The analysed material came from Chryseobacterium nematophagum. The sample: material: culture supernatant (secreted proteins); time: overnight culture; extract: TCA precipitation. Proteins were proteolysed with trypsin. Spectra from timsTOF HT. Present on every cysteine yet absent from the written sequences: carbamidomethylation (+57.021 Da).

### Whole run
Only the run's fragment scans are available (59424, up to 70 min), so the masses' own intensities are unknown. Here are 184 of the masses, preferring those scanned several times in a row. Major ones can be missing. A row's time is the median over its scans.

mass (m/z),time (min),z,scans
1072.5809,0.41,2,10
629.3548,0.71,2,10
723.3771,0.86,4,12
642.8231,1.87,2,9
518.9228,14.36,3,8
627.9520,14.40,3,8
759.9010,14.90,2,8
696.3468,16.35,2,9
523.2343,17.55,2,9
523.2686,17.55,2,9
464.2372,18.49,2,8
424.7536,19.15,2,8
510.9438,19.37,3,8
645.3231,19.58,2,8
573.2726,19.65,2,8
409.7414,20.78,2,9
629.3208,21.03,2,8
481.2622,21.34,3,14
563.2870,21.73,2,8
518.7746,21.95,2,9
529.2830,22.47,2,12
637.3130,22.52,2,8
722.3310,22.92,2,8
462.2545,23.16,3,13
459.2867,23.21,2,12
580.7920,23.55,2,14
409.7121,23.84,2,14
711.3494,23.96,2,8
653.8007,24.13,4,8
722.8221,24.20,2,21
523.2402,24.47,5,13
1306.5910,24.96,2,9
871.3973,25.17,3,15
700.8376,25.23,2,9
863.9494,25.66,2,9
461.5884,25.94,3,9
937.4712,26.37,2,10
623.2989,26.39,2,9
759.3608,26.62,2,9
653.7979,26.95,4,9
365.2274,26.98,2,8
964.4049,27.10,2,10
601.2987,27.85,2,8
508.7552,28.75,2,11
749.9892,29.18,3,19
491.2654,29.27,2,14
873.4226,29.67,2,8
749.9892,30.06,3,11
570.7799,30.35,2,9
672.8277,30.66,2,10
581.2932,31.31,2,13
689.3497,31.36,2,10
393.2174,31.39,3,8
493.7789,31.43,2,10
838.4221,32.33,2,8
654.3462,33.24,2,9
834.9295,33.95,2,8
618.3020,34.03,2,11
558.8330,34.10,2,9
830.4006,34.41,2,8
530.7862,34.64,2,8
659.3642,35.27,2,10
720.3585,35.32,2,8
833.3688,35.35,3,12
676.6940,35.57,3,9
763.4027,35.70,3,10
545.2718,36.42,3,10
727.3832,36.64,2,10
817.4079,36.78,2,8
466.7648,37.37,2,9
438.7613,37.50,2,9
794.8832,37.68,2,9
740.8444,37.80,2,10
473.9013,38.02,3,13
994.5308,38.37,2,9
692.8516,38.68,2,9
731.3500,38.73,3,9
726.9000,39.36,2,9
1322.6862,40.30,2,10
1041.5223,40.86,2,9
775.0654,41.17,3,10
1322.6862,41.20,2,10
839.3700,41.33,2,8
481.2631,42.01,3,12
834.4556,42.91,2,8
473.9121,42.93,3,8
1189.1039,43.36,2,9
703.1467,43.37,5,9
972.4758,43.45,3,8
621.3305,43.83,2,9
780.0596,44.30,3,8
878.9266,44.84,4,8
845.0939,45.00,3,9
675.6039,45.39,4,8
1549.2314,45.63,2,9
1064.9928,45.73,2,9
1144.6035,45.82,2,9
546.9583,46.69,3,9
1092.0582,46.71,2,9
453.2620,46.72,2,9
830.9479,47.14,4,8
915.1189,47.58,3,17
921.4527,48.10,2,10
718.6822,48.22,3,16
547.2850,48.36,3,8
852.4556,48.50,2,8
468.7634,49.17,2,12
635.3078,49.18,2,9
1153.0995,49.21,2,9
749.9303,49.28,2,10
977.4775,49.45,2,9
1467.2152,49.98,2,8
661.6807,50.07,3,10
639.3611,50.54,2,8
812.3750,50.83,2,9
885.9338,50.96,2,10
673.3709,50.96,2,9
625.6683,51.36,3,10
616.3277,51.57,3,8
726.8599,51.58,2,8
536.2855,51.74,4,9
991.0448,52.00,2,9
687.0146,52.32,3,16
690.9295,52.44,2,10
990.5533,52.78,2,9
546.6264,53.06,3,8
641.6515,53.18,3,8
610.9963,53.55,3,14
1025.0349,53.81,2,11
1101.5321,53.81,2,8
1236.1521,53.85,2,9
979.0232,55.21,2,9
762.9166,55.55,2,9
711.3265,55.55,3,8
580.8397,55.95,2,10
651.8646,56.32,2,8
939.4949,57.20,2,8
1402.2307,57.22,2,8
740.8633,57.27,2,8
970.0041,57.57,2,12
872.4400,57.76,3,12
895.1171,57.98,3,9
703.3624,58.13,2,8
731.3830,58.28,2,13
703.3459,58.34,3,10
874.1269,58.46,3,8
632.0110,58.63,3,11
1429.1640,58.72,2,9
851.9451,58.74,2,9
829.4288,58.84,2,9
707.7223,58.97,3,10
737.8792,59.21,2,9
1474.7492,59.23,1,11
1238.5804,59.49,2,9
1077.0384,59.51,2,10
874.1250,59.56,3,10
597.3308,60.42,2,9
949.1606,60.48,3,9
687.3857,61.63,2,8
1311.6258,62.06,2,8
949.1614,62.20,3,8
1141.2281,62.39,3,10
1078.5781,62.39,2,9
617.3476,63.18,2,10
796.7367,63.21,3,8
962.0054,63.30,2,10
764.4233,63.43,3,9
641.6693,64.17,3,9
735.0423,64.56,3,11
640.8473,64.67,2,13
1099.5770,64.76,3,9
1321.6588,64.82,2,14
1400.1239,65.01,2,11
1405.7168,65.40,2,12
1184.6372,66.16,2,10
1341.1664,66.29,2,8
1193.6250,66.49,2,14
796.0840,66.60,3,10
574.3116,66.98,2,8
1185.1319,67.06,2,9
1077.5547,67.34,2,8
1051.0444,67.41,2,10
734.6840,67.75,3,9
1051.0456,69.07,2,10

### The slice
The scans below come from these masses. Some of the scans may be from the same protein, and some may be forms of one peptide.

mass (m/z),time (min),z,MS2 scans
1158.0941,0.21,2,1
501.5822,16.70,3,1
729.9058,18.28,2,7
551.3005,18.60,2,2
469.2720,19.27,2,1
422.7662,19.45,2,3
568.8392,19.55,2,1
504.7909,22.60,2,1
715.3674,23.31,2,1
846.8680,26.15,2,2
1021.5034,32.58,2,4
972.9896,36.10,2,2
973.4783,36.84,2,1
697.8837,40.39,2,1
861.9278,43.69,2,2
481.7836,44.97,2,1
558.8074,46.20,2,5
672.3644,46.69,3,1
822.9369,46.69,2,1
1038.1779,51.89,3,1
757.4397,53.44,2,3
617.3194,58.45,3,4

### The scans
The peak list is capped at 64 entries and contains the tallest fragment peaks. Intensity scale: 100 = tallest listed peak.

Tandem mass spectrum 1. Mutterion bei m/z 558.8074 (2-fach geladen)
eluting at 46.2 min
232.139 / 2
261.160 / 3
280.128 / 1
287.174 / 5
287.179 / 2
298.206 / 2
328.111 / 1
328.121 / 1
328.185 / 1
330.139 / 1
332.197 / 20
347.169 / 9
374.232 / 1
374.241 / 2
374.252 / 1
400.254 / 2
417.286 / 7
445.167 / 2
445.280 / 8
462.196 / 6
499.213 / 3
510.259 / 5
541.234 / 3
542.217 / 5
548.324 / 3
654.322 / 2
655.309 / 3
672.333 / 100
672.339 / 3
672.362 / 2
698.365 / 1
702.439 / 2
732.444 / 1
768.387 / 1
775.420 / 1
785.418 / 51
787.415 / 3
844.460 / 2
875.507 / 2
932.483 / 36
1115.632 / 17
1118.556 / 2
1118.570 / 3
Fragment assignments: -
Likeliest peptide: unidentified

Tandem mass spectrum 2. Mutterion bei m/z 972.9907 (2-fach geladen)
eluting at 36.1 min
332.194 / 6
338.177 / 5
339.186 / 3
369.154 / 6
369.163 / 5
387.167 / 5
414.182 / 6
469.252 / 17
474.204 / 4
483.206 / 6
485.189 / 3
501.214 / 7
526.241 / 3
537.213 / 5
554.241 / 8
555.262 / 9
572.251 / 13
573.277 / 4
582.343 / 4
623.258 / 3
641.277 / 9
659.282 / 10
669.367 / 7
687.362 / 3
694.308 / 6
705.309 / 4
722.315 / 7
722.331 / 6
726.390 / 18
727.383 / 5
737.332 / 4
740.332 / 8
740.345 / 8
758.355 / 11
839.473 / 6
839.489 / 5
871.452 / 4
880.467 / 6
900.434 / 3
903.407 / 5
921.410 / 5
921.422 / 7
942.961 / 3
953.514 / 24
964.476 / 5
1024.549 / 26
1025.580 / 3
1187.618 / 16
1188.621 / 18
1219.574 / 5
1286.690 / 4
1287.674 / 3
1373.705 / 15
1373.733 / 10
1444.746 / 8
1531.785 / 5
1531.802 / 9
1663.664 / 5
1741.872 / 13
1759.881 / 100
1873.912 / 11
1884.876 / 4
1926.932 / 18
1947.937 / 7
Fragment assignments: y3 +GQK 332.194, y4 +H 469.252, y5 +I 582.343, y6 +S 669.367, y7 +G 726.390, y8 +L 839.473, y9 +N 953.514, y10 +A 1024.549, y11 +Y 1187.618, y12 +V 1286.690, y13 +S 1373.705, y13++ 687.362, y14 +A 1444.746, y15 +S 1531.785, y17 +PM 1759.881, y18 +N 1873.912, b4 414.182, b5 +S 501.214, b6 +A 572.251, b7 +S 659.282, b8 +V 758.355, b9 +Y 921.410, b12 +ANL 1219.574, y17-H2O 1741.872, y17-H2O++ 871.452, b5-H2O 483.206, b6-H2O 554.241, b7-H2O 641.277, b8-H2O 740.345, b9-H2O 903.407, precursor-NH3++ 964.476, PMSA internal 387.167, PMSAS internal 474.204, y11 isotope 1188.621
Likeliest peptide: ANPMSASVYANLGSIHGQK
Posterior probability: 99%
Alternatives: -

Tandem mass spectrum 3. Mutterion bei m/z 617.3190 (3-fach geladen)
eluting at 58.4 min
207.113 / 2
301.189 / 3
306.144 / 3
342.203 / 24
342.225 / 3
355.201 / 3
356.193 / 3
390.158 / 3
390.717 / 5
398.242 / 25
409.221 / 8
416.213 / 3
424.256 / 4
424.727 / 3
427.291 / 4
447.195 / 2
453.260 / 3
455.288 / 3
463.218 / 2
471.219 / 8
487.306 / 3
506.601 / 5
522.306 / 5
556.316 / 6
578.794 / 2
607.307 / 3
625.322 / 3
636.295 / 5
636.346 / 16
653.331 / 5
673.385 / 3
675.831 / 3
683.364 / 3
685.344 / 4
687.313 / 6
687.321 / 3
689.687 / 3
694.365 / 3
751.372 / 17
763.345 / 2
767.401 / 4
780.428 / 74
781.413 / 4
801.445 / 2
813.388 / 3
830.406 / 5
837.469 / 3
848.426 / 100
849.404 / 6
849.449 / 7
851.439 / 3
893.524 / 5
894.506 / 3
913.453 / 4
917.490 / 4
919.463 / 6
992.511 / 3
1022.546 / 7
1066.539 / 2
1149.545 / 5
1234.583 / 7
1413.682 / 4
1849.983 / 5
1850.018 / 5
Fragment assignments: y3 +YAR 409.221, y4 +I 522.306, y5 +N 636.346, y6 +D 751.372, y7 +P 848.426, y8 +A 919.463, y9 +F 1066.539, b4 471.219, SFA internal 306.144, LNQ internal 356.193
Likeliest peptide: DLNQILSFAPDNIYAR
Posterior probability: 98%
Alternatives: -

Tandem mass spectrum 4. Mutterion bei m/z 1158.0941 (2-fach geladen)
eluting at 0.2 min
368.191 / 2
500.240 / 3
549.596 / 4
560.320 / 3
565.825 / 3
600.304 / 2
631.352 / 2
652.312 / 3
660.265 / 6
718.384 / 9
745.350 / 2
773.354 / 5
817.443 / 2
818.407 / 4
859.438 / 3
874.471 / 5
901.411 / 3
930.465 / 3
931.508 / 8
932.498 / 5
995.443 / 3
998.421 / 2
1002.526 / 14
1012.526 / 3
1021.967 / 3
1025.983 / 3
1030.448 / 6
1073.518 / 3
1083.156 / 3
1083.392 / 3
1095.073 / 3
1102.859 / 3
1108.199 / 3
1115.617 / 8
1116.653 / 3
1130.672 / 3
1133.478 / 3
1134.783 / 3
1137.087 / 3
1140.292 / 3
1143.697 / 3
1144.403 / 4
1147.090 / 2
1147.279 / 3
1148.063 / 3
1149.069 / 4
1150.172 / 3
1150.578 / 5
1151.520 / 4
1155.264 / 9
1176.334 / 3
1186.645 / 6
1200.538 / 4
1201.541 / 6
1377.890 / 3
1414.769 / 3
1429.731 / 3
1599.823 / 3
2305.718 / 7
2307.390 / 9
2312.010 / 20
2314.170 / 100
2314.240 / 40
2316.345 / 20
Fragment assignments: y5 560.320, y6 +A 631.352, y7 +S 718.384, y8 +V 817.443, y9 +G 874.471, y10 +G 931.508, y11 +A 1002.526, y12 +I 1115.617, y13 +A 1186.645, y15 +EV 1414.769, b5 500.240, b6 +C 660.265, b7 +I 773.354, b8 +Q 901.411, b9 +E 1030.448, b11 +VA 1200.538, a7 745.350, precursor-H2O++ 1149.069, b11 isotope 1201.541
Likeliest peptide: AAEDLCIQEVAIAGGVSANSALR
Posterior probability: 99%
Alternatives: -

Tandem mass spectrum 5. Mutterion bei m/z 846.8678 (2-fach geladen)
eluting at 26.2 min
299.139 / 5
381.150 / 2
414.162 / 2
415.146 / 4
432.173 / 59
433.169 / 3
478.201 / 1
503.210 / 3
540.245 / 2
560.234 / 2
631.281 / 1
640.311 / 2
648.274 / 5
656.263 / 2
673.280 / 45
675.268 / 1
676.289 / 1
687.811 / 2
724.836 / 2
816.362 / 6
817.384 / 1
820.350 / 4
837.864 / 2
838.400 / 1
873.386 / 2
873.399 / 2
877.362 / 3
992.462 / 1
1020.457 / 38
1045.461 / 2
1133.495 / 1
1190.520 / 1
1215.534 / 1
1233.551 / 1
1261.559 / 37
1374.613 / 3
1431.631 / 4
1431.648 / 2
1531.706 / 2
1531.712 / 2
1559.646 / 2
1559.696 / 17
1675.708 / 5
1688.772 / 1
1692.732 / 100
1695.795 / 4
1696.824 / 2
Fragment assignments: -
Likeliest peptide: no peptide assigned

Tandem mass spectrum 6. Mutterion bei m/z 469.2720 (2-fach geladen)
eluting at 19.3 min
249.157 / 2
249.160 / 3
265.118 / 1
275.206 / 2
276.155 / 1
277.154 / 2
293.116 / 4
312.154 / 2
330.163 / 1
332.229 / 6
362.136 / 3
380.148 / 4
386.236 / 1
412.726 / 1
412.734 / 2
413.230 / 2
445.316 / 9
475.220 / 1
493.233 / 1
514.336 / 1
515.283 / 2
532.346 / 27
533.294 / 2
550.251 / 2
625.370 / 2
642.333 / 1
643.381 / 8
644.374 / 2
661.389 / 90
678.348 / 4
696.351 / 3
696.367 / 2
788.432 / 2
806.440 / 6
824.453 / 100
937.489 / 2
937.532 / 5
Fragment assignments: y2 +KK 275.206, y3 +G 332.229, y4 +L 445.316, y5 +S 532.346, y6 +E 661.389, y7 +Y 824.453, y7++ 412.726, b2 +IY 277.154, b4 +ES 493.233, y5-H2O 514.336, y6-H2O 643.381, y6-NH3 644.374, y7-H2O 806.440, b4-H2O 475.220, a2 249.160, precursor 937.532, YE-CO internal 265.118, YE internal 293.116, YES-H2O internal 362.136, YES internal 380.148
Likeliest peptide: IYESLGKK
Posterior probability: 99%
Alternatives: -

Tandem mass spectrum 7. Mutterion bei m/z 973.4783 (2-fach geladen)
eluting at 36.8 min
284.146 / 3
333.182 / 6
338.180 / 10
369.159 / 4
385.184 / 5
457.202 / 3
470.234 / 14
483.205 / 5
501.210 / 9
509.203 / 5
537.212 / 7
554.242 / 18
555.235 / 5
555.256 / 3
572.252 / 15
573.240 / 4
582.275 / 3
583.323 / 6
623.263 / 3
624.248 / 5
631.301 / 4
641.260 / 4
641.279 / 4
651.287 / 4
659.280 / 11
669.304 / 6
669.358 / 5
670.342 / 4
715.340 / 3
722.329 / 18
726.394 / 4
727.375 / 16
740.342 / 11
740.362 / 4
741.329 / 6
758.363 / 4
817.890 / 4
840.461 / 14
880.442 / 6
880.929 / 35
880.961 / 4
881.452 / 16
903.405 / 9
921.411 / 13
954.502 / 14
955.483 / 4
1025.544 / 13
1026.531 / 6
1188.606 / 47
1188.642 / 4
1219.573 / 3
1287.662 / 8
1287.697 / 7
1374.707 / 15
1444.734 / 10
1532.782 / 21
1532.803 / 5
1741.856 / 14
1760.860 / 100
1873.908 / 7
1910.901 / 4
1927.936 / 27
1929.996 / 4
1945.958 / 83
Against scan 2, the neutral mass is about 0.98 Da heavier. Shared peaks include scan 2's b5, b6, b7, b8, b9 and b12. Moved by the same mass: scan 2's y4 to 470.234, y5 to 583.323, y6 to 670.342, y7 to 727.375, y8 to 840.461.
Fragment assignments: y3 +GQ[+0.9840]K 333.182, y4 +H 470.234, y5 +I 583.323, y6 +S 670.342, y7 +G 727.375, y8 +L 840.461, y9 +N 954.502, y10 +A 1025.544, y11 +Y 1188.606, y12 +V 1287.662, y13 +S 1374.707, y15 +SA 1532.782, y17 +PM 1760.860, y17++ 880.929, b5 501.210, b6 +A 572.252, b7 +S 659.280, b8 +V 758.363, b9 +Y 921.411, b12 +ANL 1219.573, b5-H2O 483.205, b6-H2O 554.242, b7-H2O 641.279, b8-H2O 740.342, b8-NH3 741.329, b9-H2O 903.405, precursor 1945.958
Likeliest peptide: ANPMSASVYANLGSIHGQ[+0.9840]K
Posterior probability: 95%
Alternatives: -

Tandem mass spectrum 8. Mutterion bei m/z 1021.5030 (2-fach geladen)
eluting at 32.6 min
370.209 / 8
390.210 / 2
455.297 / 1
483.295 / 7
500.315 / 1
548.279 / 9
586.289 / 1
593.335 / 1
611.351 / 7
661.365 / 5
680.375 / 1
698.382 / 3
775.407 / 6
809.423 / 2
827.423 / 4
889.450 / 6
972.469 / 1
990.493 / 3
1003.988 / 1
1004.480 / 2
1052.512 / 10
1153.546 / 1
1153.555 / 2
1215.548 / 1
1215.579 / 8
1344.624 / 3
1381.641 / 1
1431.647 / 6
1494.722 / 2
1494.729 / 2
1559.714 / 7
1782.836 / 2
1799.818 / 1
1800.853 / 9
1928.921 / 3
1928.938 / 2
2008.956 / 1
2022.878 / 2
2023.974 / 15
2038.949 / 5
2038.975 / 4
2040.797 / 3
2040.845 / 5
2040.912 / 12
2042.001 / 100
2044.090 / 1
Fragment assignments: y3 +SQR 390.210, y5 +GT 548.279, y6 +L 661.365, y7 +N 775.407, y8 +N 889.450, y9 +Y 1052.512, y10 +Y 1215.579, y11 +E 1344.624, y12 +S 1431.647, y13 +Q 1559.714, y15 +QI 1800.853, y16 +Q 1928.921, b3 +IQQ 370.209, b4 +I 483.295, b5 +Q 611.351, b6 +S 698.382, b7 +E 827.423, b8 +Y 990.493, b9 +Y 1153.555, b11 +NN 1381.641, b12 +L 1494.722, y15-H2O 1782.836, b5-H2O 593.335, b6-H2O 680.375, b7-H2O 809.423, b8-H2O 972.469, a4 455.297, precursor 2042.001
Likeliest peptide: IQQIQSEYYNNLGTSQR
Posterior probability: 99%
Alternatives: -

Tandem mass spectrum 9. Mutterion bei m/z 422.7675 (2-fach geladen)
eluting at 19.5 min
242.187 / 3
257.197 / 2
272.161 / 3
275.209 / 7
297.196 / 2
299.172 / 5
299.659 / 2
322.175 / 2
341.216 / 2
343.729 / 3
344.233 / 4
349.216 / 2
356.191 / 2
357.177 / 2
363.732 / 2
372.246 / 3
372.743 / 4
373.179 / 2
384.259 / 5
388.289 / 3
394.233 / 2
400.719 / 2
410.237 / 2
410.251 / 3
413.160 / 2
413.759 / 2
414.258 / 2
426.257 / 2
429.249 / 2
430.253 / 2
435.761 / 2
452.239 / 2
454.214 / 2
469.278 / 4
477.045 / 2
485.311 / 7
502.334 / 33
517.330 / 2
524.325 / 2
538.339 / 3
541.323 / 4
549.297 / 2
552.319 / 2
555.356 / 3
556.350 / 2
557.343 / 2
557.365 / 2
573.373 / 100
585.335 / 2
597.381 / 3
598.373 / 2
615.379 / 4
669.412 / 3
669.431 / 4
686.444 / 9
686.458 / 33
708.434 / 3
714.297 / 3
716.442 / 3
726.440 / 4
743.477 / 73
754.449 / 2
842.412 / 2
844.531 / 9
Fragment assignments: y2 +KK 275.209, y3 +L 388.289, y4 +N 502.334, y5 +A 573.373, y6 +L 686.458, y6++ 343.729, y7 +G 743.477, y7++ 372.246, b3 +TGL 272.161, y2-H2O 257.197, y4-NH3 485.311, y5-NH3 556.350, y6-NH3 669.431, y7-NH3 726.440, y7-NH3++ 363.732, b6-H2O 552.319, precursor-H2O++ 413.759, precursor-NH3++ 414.258, precursor 844.531, LK internal 242.187, LAN internal 299.172, GLAN internal 356.191
Likeliest peptide: TGLANLKK
Posterior probability: 99%
Alternatives: -

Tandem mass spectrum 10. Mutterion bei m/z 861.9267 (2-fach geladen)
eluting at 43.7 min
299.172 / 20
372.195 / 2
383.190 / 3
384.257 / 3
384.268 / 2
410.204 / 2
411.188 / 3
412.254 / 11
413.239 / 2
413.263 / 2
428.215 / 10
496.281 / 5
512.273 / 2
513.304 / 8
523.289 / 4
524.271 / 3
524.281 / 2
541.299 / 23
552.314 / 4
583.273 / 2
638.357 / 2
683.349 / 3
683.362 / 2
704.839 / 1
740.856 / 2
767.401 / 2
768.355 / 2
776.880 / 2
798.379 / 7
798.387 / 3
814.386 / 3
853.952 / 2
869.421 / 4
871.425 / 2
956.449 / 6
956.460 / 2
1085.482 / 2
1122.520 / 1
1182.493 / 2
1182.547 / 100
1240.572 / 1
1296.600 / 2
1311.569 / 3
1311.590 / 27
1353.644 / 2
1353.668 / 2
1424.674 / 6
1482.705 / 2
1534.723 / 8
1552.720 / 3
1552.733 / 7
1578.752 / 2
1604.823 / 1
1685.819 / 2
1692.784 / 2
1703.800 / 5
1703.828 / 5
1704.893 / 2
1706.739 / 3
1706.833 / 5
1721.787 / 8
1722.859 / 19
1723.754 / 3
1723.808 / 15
Fragment assignments: y4 552.314, y5 +M 683.349, y6 +D 798.379, y7 +A 869.421, y8 +S 956.449, y9 +E 1085.482, y10 +P 1182.547, y11 +E 1311.590, y12 +I 1424.674, y13 +Q 1552.733, y13++ 776.880, b3 +GLQ 299.172, b4 +I 412.254, b5 +E 541.299, b6 +P 638.357, b7 +E 767.401, y10-NH3++ 583.273, y13-H2O 1534.723, y13-NH3++ 768.355, b5-H2O 523.289, b5-NH3 524.271, a5 513.304
Likeliest peptide: GLQIEPESADMYLTR
Posterior probability: 99%
Alternatives: -

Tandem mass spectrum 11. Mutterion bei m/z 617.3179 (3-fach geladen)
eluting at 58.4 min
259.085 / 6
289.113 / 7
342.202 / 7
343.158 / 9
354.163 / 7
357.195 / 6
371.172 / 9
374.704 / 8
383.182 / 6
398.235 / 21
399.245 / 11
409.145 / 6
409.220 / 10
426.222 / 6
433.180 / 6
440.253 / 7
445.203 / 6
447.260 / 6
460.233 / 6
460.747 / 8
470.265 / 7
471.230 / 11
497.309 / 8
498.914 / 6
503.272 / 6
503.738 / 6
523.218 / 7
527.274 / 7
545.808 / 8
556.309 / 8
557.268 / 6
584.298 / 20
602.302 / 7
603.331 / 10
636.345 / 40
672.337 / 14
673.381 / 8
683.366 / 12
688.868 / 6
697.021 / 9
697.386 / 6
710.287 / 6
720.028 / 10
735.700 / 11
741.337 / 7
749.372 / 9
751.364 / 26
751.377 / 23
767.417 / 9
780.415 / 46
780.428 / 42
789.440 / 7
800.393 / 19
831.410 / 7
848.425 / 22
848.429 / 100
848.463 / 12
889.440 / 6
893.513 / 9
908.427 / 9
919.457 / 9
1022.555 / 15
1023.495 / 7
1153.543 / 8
The same precursor as scan 3 and at about the same time. Recurring here: scan 3's y3, y5, y6, y7 and y8.
Fragment assignments: y3 +YAR 409.220, y5 +NI 636.345, y6 +D 751.377, y7 +P 848.425, y8 +A 919.457, y8++ 460.233, y10 +SF 1153.543, b3 +DLN 343.158, b5 +QI 584.298, b6 +L 697.386, y7-NH3 831.410, a5 556.309
Likeliest peptide: DLNQILSFAPDNIYAR
Posterior probability: 99%
Alternatives: -

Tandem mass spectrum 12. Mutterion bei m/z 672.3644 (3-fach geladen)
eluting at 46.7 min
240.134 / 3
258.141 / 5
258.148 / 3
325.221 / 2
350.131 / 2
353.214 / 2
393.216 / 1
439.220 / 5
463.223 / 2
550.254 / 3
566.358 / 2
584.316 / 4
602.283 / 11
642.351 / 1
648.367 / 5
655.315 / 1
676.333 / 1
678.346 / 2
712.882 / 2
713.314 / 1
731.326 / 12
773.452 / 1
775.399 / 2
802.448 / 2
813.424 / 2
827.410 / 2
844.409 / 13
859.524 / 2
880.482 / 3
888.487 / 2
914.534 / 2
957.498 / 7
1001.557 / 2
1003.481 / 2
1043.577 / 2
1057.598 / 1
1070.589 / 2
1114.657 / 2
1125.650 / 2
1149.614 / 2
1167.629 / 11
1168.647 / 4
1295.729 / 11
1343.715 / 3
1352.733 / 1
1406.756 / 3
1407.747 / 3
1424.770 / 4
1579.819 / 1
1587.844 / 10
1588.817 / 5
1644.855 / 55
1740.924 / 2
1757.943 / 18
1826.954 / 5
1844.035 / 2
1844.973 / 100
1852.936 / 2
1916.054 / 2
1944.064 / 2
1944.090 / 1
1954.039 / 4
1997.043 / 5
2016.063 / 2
Fragment assignments: y3 +YEK 439.220, y4 +Y 602.283, y5 +E 731.326, y6 +L 844.409, y7 +L 957.498, y8 +L 1070.589, y9 +P 1167.629, y9++ 584.316, y10 +K 1295.729, y10++ 648.367, y11 +E 1424.770, y11++ 712.882, y12 +Y 1587.844, y13 +G 1644.855, y14 +L 1757.943, y15 +S 1844.973, y16 +V 1944.064, b3 +AVS 258.141, y5-H2O 713.314, y9-H2O 1149.614, y11-H2O 1406.756, y11-NH3 1407.747, y14-NH3 1740.924, y15-H2O 1826.954, b3-H2O 240.134, b4-H2O 353.214, LGYE internal 463.223, PLLLE internal 566.358
Likeliest peptide: AVSLGYEKPLLLEYYEK
Posterior probability: 99%
Alternatives: -

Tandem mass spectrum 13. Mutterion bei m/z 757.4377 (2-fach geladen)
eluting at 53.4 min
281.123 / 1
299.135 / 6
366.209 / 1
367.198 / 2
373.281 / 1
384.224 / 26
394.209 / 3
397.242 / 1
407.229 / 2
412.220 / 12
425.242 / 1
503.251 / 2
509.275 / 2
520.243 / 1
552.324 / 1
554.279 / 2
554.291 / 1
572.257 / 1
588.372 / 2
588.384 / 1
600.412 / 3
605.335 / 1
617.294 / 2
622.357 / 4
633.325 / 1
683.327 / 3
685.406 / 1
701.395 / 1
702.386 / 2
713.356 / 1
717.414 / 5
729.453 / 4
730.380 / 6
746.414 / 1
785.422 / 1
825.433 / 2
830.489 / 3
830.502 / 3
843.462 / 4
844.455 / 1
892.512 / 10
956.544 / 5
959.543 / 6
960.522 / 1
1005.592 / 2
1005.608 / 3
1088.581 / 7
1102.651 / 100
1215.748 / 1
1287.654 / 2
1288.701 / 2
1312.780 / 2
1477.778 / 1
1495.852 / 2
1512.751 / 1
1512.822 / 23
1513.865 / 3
Fragment assignments: y3 +LIK 373.281, y5 +NL 600.412, y6 +E 729.453, y7 +Y 892.512, y8 +I 1005.592, y9 +P 1102.651, y10 +I 1215.748, y11 +P 1312.780, y12++ +G 685.406, b4 299.135, b5 +I 412.220, b6 +P 509.275, b7 +I 622.357, b8 +Y 785.422, b4-H2O 281.123, b5-H2O 394.209, a5 384.224, precursor 1513.865, PIYE internal 503.251, IYEN internal 520.243, PIYEN internal 617.294, PIYENL internal 730.380
Likeliest peptide: SGGPIPIYENLLIK
Posterior probability: 99%
Alternatives: -

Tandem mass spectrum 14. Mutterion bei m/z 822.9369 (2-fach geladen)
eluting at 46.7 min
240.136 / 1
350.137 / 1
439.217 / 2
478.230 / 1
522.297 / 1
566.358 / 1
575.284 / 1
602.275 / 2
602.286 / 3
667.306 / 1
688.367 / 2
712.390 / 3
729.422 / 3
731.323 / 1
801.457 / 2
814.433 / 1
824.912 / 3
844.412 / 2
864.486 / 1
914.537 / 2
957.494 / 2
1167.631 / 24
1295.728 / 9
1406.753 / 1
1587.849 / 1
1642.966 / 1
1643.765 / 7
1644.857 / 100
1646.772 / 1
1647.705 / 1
Compared with scan 12, this peptide measures about 370.21 Da lighter. The peaks in common include that scan's y3, y4, y5, y6, y7, y9 and y10.
Fragment assignments: y3 +YEK 439.217, y4 +Y 602.286, y5 +E 731.323, y6 +L 844.412, y7 +L 957.494, y9 +PL 1167.631, y10 +K 1295.728, b3 +GYE 350.137, b4 +K 478.230, b5 +P 575.284, b6 +L 688.367, b7 +L 801.457, b8 +L 914.537, b9++ +E 522.297, y11-H2O 1406.753, precursor 1644.857, PLLLE internal 566.358, PLLLEY internal 729.422
Likeliest peptide: GYEKPLLLEYYEK
Posterior probability: 99%
Alternatives: -

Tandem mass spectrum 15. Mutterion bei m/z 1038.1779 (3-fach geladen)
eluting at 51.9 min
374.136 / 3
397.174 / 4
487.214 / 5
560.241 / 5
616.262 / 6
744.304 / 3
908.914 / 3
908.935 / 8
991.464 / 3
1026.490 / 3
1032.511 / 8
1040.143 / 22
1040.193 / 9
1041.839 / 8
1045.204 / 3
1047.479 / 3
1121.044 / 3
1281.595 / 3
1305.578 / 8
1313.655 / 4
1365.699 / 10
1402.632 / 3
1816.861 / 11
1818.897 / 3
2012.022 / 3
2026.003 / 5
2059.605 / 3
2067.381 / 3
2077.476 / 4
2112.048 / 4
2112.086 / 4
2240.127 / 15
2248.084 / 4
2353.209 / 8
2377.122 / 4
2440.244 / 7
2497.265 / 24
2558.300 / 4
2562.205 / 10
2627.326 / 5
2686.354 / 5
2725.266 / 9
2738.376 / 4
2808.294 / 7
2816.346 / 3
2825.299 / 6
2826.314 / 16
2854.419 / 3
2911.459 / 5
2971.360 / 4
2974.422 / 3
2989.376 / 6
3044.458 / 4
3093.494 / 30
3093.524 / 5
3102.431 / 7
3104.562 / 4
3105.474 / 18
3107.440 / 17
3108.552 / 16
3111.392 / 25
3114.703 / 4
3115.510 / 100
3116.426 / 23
Fragment assignments: y12 1365.699, y18 2112.048, y19 +Q 2240.127, y20 +L 2353.209, y21 +S 2440.244, y22 +G 2497.265, y23++ +E 1313.655, y25 +DL 2854.419, y26 +G 2911.459, b4 374.136, b5 +L 487.214, b6 +E 616.262, b17-H2O 1816.861, precursor-NH3+++ 1032.511
Likeliest peptide: NSGDLEGSLQDYNQLISEKPESLLYSGR
Posterior probability: 90%
Alternatives: -

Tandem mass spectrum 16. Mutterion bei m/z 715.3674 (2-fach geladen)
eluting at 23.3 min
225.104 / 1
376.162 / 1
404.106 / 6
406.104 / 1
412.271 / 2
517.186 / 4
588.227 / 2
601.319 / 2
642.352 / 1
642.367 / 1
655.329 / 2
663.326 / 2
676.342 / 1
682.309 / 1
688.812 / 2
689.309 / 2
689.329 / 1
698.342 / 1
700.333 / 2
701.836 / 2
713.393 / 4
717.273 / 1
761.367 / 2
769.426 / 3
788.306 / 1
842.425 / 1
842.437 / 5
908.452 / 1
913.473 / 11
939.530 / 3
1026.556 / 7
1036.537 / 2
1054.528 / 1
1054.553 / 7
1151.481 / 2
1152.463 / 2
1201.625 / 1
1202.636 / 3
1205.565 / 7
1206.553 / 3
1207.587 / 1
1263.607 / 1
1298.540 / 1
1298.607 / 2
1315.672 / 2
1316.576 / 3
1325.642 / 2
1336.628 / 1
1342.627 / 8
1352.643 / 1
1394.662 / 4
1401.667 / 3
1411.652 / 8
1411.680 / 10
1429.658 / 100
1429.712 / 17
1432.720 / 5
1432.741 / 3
Fragment assignments: y3 +HKK 412.271, y6 +IED 769.426, y8 +GI 939.530, y9 +N[+0.9840] 1054.553, y10 +F 1201.625, y10++ 601.319, y11 +N 1315.672, b3 +NNF 376.162, y9-H2O 1036.537, precursor 1429.712
Likeliest peptide: NNFN[+0.9840]GIIEDHKK
Posterior probability: 75%
Alternatives: something unlisted (25%)

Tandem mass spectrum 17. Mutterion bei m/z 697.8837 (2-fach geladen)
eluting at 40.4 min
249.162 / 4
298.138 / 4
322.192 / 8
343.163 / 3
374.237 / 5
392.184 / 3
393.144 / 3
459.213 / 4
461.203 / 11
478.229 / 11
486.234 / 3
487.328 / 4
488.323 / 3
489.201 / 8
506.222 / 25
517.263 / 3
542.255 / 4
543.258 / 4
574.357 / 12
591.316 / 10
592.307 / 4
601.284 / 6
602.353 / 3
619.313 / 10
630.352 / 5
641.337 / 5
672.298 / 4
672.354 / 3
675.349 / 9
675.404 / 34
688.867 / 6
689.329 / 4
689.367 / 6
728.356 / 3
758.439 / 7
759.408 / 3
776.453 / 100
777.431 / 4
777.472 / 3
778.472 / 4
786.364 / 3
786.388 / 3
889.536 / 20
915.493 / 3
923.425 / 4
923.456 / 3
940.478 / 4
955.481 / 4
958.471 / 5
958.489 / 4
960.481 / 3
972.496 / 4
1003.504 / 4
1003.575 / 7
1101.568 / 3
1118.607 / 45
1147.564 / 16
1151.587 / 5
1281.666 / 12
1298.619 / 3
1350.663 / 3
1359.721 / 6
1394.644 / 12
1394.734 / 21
Fragment assignments: y3 +NIK 374.237, y4 +I 487.328, y5 +S 574.357, y6 +T 675.404, y7 +T 776.453, y8 +I 889.536, y9 +N 1003.575, y10 +D 1118.607, y11 +Y 1281.666, y11++ 641.337, b3 +LYD 392.184, b4 +N 506.222, b5 +I 619.313, y7-H2O 758.439, y10-NH3 1101.568, b4-NH3 489.201, b9-H2O 1003.504, a2 249.162, a4 478.229, a5 591.316, precursor-H2O++ 688.867, precursor-NH3++ 689.367, DNI internal 343.163, YDN internal 393.144
Likeliest peptide: LYDNITTSINIK
Posterior probability: 99%
Alternatives: -

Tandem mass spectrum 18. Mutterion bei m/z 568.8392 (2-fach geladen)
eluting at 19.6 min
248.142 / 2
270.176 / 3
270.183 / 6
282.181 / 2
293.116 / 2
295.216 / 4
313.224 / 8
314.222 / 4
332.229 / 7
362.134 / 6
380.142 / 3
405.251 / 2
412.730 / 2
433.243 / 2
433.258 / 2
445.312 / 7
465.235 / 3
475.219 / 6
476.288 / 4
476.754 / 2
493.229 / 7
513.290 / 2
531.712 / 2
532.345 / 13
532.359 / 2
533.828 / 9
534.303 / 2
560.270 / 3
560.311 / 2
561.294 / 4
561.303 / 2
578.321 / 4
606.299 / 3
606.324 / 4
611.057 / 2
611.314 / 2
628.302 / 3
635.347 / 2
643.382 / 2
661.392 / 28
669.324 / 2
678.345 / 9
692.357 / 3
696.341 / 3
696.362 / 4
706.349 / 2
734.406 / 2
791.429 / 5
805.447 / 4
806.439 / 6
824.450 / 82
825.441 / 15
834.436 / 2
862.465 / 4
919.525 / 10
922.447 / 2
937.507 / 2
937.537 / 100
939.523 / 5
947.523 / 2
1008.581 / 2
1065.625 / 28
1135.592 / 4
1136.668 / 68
Relative to scan 6, this peptide measures about 199.13 Da heavier. Shared peaks include scan 6's y3, y4, y5, y6, y7 and y7++. Moved by the same mass: that scan's b2 to 476.288 (b4 here), b4 to 692.357 (b6 here).
Fragment assignments: y3 +GKK 332.229, y4 +L 445.312, y5 +S 532.345, y6 +E 661.392, y7 +Y 824.450, y7++ 412.730, y8 +I 937.537, y9 +K 1065.625, b3 +AKI 313.224, b4 +Y 476.288, b6 +ES 692.357, b7 +L 805.447, b8 +G 862.465, y6-H2O 643.382, y7-H2O 806.439, y8-H2O 919.525, b3-H2O 295.216, precursor 1136.668, KIY internal 405.251, IYES internal 493.229
Likeliest peptide: AKIYESLGKK
Posterior probability: 99%
Alternatives: -

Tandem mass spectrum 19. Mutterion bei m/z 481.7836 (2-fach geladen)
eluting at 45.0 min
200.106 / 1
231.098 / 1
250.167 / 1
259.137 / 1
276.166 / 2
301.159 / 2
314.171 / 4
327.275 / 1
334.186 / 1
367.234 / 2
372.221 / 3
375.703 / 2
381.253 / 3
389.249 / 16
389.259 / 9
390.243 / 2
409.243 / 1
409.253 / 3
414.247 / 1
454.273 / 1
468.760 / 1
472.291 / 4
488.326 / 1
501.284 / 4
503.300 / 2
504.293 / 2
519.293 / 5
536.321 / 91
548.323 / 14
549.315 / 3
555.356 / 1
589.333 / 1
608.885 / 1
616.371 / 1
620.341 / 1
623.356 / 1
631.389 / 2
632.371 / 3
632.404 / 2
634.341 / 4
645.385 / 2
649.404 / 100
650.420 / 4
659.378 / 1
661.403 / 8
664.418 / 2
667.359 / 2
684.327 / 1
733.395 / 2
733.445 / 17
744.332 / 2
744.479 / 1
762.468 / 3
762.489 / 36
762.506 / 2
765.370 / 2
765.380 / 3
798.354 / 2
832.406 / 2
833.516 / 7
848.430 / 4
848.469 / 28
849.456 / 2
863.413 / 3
Fragment assignments: y2 +TR 276.166, y3 +L 389.249, y4 +F 536.321, y5 +L 649.404, y6 +I 762.489, y7 +A 833.516, b3 +EAI 314.171, y2-NH3 259.137, y3-NH3 372.221, y4-NH3 519.293, y5-H2O 631.389, y5-NH3 632.371, y6-H2O 744.479, b4-H2O 409.243
Likeliest peptide: EAILFLTR
Posterior probability: 90%
Alternatives: -

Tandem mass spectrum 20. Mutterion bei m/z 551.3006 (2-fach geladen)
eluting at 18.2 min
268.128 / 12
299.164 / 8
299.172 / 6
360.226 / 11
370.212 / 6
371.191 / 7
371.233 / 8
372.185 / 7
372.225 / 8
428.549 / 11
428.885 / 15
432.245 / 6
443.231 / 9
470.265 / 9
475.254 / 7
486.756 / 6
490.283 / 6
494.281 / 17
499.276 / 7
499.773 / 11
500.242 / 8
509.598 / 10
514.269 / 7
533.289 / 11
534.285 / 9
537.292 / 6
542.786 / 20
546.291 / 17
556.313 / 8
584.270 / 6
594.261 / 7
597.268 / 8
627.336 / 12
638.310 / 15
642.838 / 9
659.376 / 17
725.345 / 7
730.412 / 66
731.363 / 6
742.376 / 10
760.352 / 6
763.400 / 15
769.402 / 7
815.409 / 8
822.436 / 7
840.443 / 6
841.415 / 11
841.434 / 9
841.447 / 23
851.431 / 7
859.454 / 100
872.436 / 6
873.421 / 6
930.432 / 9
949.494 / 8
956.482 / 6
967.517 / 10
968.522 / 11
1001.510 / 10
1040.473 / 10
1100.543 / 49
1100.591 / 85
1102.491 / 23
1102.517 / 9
Fragment assignments: y3 +VNK 360.226, y4 +D 475.254, y5 +A 546.291, y6 +L 659.376, y7 +A 730.412, y8 +E 859.454, y9++ +K 494.281, b3 +NKE 372.185, b4 +A 443.231, b5 +L 556.313, b7 +AD 742.376, b8 +V 841.447, b7-NH3 725.345, precursor-NH3++ 542.786
Likeliest peptide: NKEALADVNK
Posterior probability: 99%
Alternatives: -

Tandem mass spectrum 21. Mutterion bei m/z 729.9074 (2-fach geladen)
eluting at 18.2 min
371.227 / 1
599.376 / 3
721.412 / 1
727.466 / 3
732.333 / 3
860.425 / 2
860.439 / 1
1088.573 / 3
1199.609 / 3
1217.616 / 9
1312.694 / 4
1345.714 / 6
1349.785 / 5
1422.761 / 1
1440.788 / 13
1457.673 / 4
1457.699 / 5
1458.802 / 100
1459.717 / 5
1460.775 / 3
Fragment assignments: -
Likeliest peptide: no confident match

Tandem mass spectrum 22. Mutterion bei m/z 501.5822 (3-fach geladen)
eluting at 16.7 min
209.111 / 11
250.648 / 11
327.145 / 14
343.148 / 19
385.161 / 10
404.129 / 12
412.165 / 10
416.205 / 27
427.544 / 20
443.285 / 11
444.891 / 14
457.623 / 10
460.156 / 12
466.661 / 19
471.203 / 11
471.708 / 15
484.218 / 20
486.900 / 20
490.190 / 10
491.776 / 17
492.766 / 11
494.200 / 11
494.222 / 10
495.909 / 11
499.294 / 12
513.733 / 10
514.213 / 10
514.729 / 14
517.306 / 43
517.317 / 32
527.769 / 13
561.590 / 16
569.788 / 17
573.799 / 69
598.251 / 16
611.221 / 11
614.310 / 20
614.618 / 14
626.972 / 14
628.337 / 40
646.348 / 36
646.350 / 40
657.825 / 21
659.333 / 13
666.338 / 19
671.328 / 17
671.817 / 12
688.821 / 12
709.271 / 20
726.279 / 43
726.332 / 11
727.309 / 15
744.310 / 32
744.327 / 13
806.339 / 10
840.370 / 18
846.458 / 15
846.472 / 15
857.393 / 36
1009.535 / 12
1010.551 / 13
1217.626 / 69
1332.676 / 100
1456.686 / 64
Fragment assignments: y5 517.306, y6 +E 646.350, y8 +SL 846.472, y9 +Y 1009.535, y10++ +H 573.799, y11 +A 1217.626, y12++ +N 666.338, b7 744.310, b8 +L 857.393, y5-NH3++ 250.648, y6-H2O 628.337, y12-NH3++ 657.825, b8-NH3 840.370, precursor-NH3+++ 495.909
Likeliest peptide: GNNAHYSLEGQGKK
Posterior probability: 99%
Alternatives: -

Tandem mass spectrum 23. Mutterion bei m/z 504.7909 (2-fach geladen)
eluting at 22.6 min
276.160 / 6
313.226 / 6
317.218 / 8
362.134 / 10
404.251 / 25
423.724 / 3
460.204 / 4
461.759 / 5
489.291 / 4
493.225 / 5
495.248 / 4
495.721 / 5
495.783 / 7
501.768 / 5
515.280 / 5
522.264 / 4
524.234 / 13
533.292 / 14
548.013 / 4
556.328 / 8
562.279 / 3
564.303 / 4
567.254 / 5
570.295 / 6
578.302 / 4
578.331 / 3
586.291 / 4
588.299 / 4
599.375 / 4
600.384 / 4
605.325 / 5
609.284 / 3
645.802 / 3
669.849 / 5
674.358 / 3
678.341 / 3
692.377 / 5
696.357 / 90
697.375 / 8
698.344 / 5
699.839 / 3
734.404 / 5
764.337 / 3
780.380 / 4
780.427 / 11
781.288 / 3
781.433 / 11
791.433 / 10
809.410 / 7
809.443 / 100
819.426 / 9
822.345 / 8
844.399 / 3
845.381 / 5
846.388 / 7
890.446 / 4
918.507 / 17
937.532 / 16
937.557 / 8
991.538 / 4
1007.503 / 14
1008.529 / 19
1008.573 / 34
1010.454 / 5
Against scan 18, the neutral mass is about 128.10 Da lighter. Recurring here: scan 18's b3. Shifted by that mass: scan 18's y4 to 317.218 (y3 here), y5 to 404.251 (y4 here), y6 to 533.292 (y5 here), y7 to 696.357 (y6 here), y8 to 809.443 (y7 here).
Fragment assignments: y3 +LGK 317.218, y4 +S 404.251, y5 +E 533.292, y6 +Y 696.357, y7 +I 809.443, y8 +K 937.532, b3 +AKI 313.226, b5 +YE 605.325, y5-H2O 515.280, y6-H2O 678.341, y7-H2O 791.433, b5-NH3 588.299, b6-H2O 674.358, precursor-H2O++ 495.783, precursor 1008.573, IYES internal 493.225
Likeliest peptide: AKIYESLGK
Posterior probability: 99%
Alternatives: -

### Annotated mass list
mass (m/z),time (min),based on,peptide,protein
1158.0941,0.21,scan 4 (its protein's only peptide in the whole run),AAEDLCIQEVAIAGGVSANSALR,tsaD (rests on one peptide)
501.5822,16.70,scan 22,GNNAHYSLEGQGKK,Lipoprotein (A0A3M7LA18)
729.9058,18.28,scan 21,not assigned,-
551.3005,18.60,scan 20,NKEALADVNK,Tetratricopeptide repeat protein (A0A3M7LE93)
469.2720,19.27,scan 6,IYESLGKK,Tetratricopeptide repeat protein (A0A3M7LE93)
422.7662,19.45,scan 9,TGLANLKK,Tetratricopeptide repeat protein (A0A3M7LE93)
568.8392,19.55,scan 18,AKIYESLGKK,Tetratricopeptide repeat protein (A0A3M7LE93)
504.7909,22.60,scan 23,AKIYESLGK,Tetratricopeptide repeat protein (A0A3M7LE93)
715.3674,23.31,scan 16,NNFN[+0.9840]GIIEDHKK (uncertain),"Lipoprotein (A0A3M7LA18), if the peptide is right"
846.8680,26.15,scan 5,not assigned,-
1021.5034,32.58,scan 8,IQQIQSEYYNNLGTSQR,Tetratricopeptide repeat protein (A0A3M7LE93)
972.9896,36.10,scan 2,ANPMSASVYANLGSIHGQK,Tetratricopeptide repeat protein (A0A3M7LE93)
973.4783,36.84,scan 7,ANPMSASVYANLGSIHGQ[+0.9840]K,Tetratricopeptide repeat protein (A0A3M7LE93)
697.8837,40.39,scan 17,LYDNITTSINIK,Lipoprotein (A0A3M7LA18)
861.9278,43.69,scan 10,GLQIEPESADMYLTR,Tetratricopeptide repeat protein (A0A3M7LE93)
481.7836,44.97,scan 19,EAILFLTR,GNAT family N-acetyltransferase (A0A3M7L9Y2)
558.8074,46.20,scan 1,not assigned,-
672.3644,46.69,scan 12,AVSLGYEKPLLLEYYEK,Tetratricopeptide repeat protein (A0A3M7LE93)
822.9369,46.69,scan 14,GYEKPLLLEYYEK,Tetratricopeptide repeat protein (A0A3M7LE93)
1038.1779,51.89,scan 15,NSGDLEGSLQDYNQLISEKPESLLYSGR,Tetratricopeptide repeat protein (A0A3M7LE93)
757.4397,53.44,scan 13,SGGPIPIYENLLIK,Lipoprotein (A0A3M7LA18)
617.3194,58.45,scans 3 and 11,DLNQILSFAPDNIYAR,Tetratricopeptide repeat protein (A0A3M7LE93)

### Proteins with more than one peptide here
- Scans 2, 3, 6, 7, 8, 9, 10, 11, 12, 14, 15, 18, 20 and 23: 12 peptides of Tetratricopeptide repeat protein (D1632_09375, A0A3M7LE93). These scans cover residues 50-66, 84-102, 115-139, 145-196, 206-215 and 250-266 of its 272 residues.
- Scans 13, 17 and 22: 3 peptides of Lipoprotein (D1632_14980, A0A3M7LA18). These scans cover residues 33-60 and 94-105 of its 145 residues. Scan 16 may belong here too.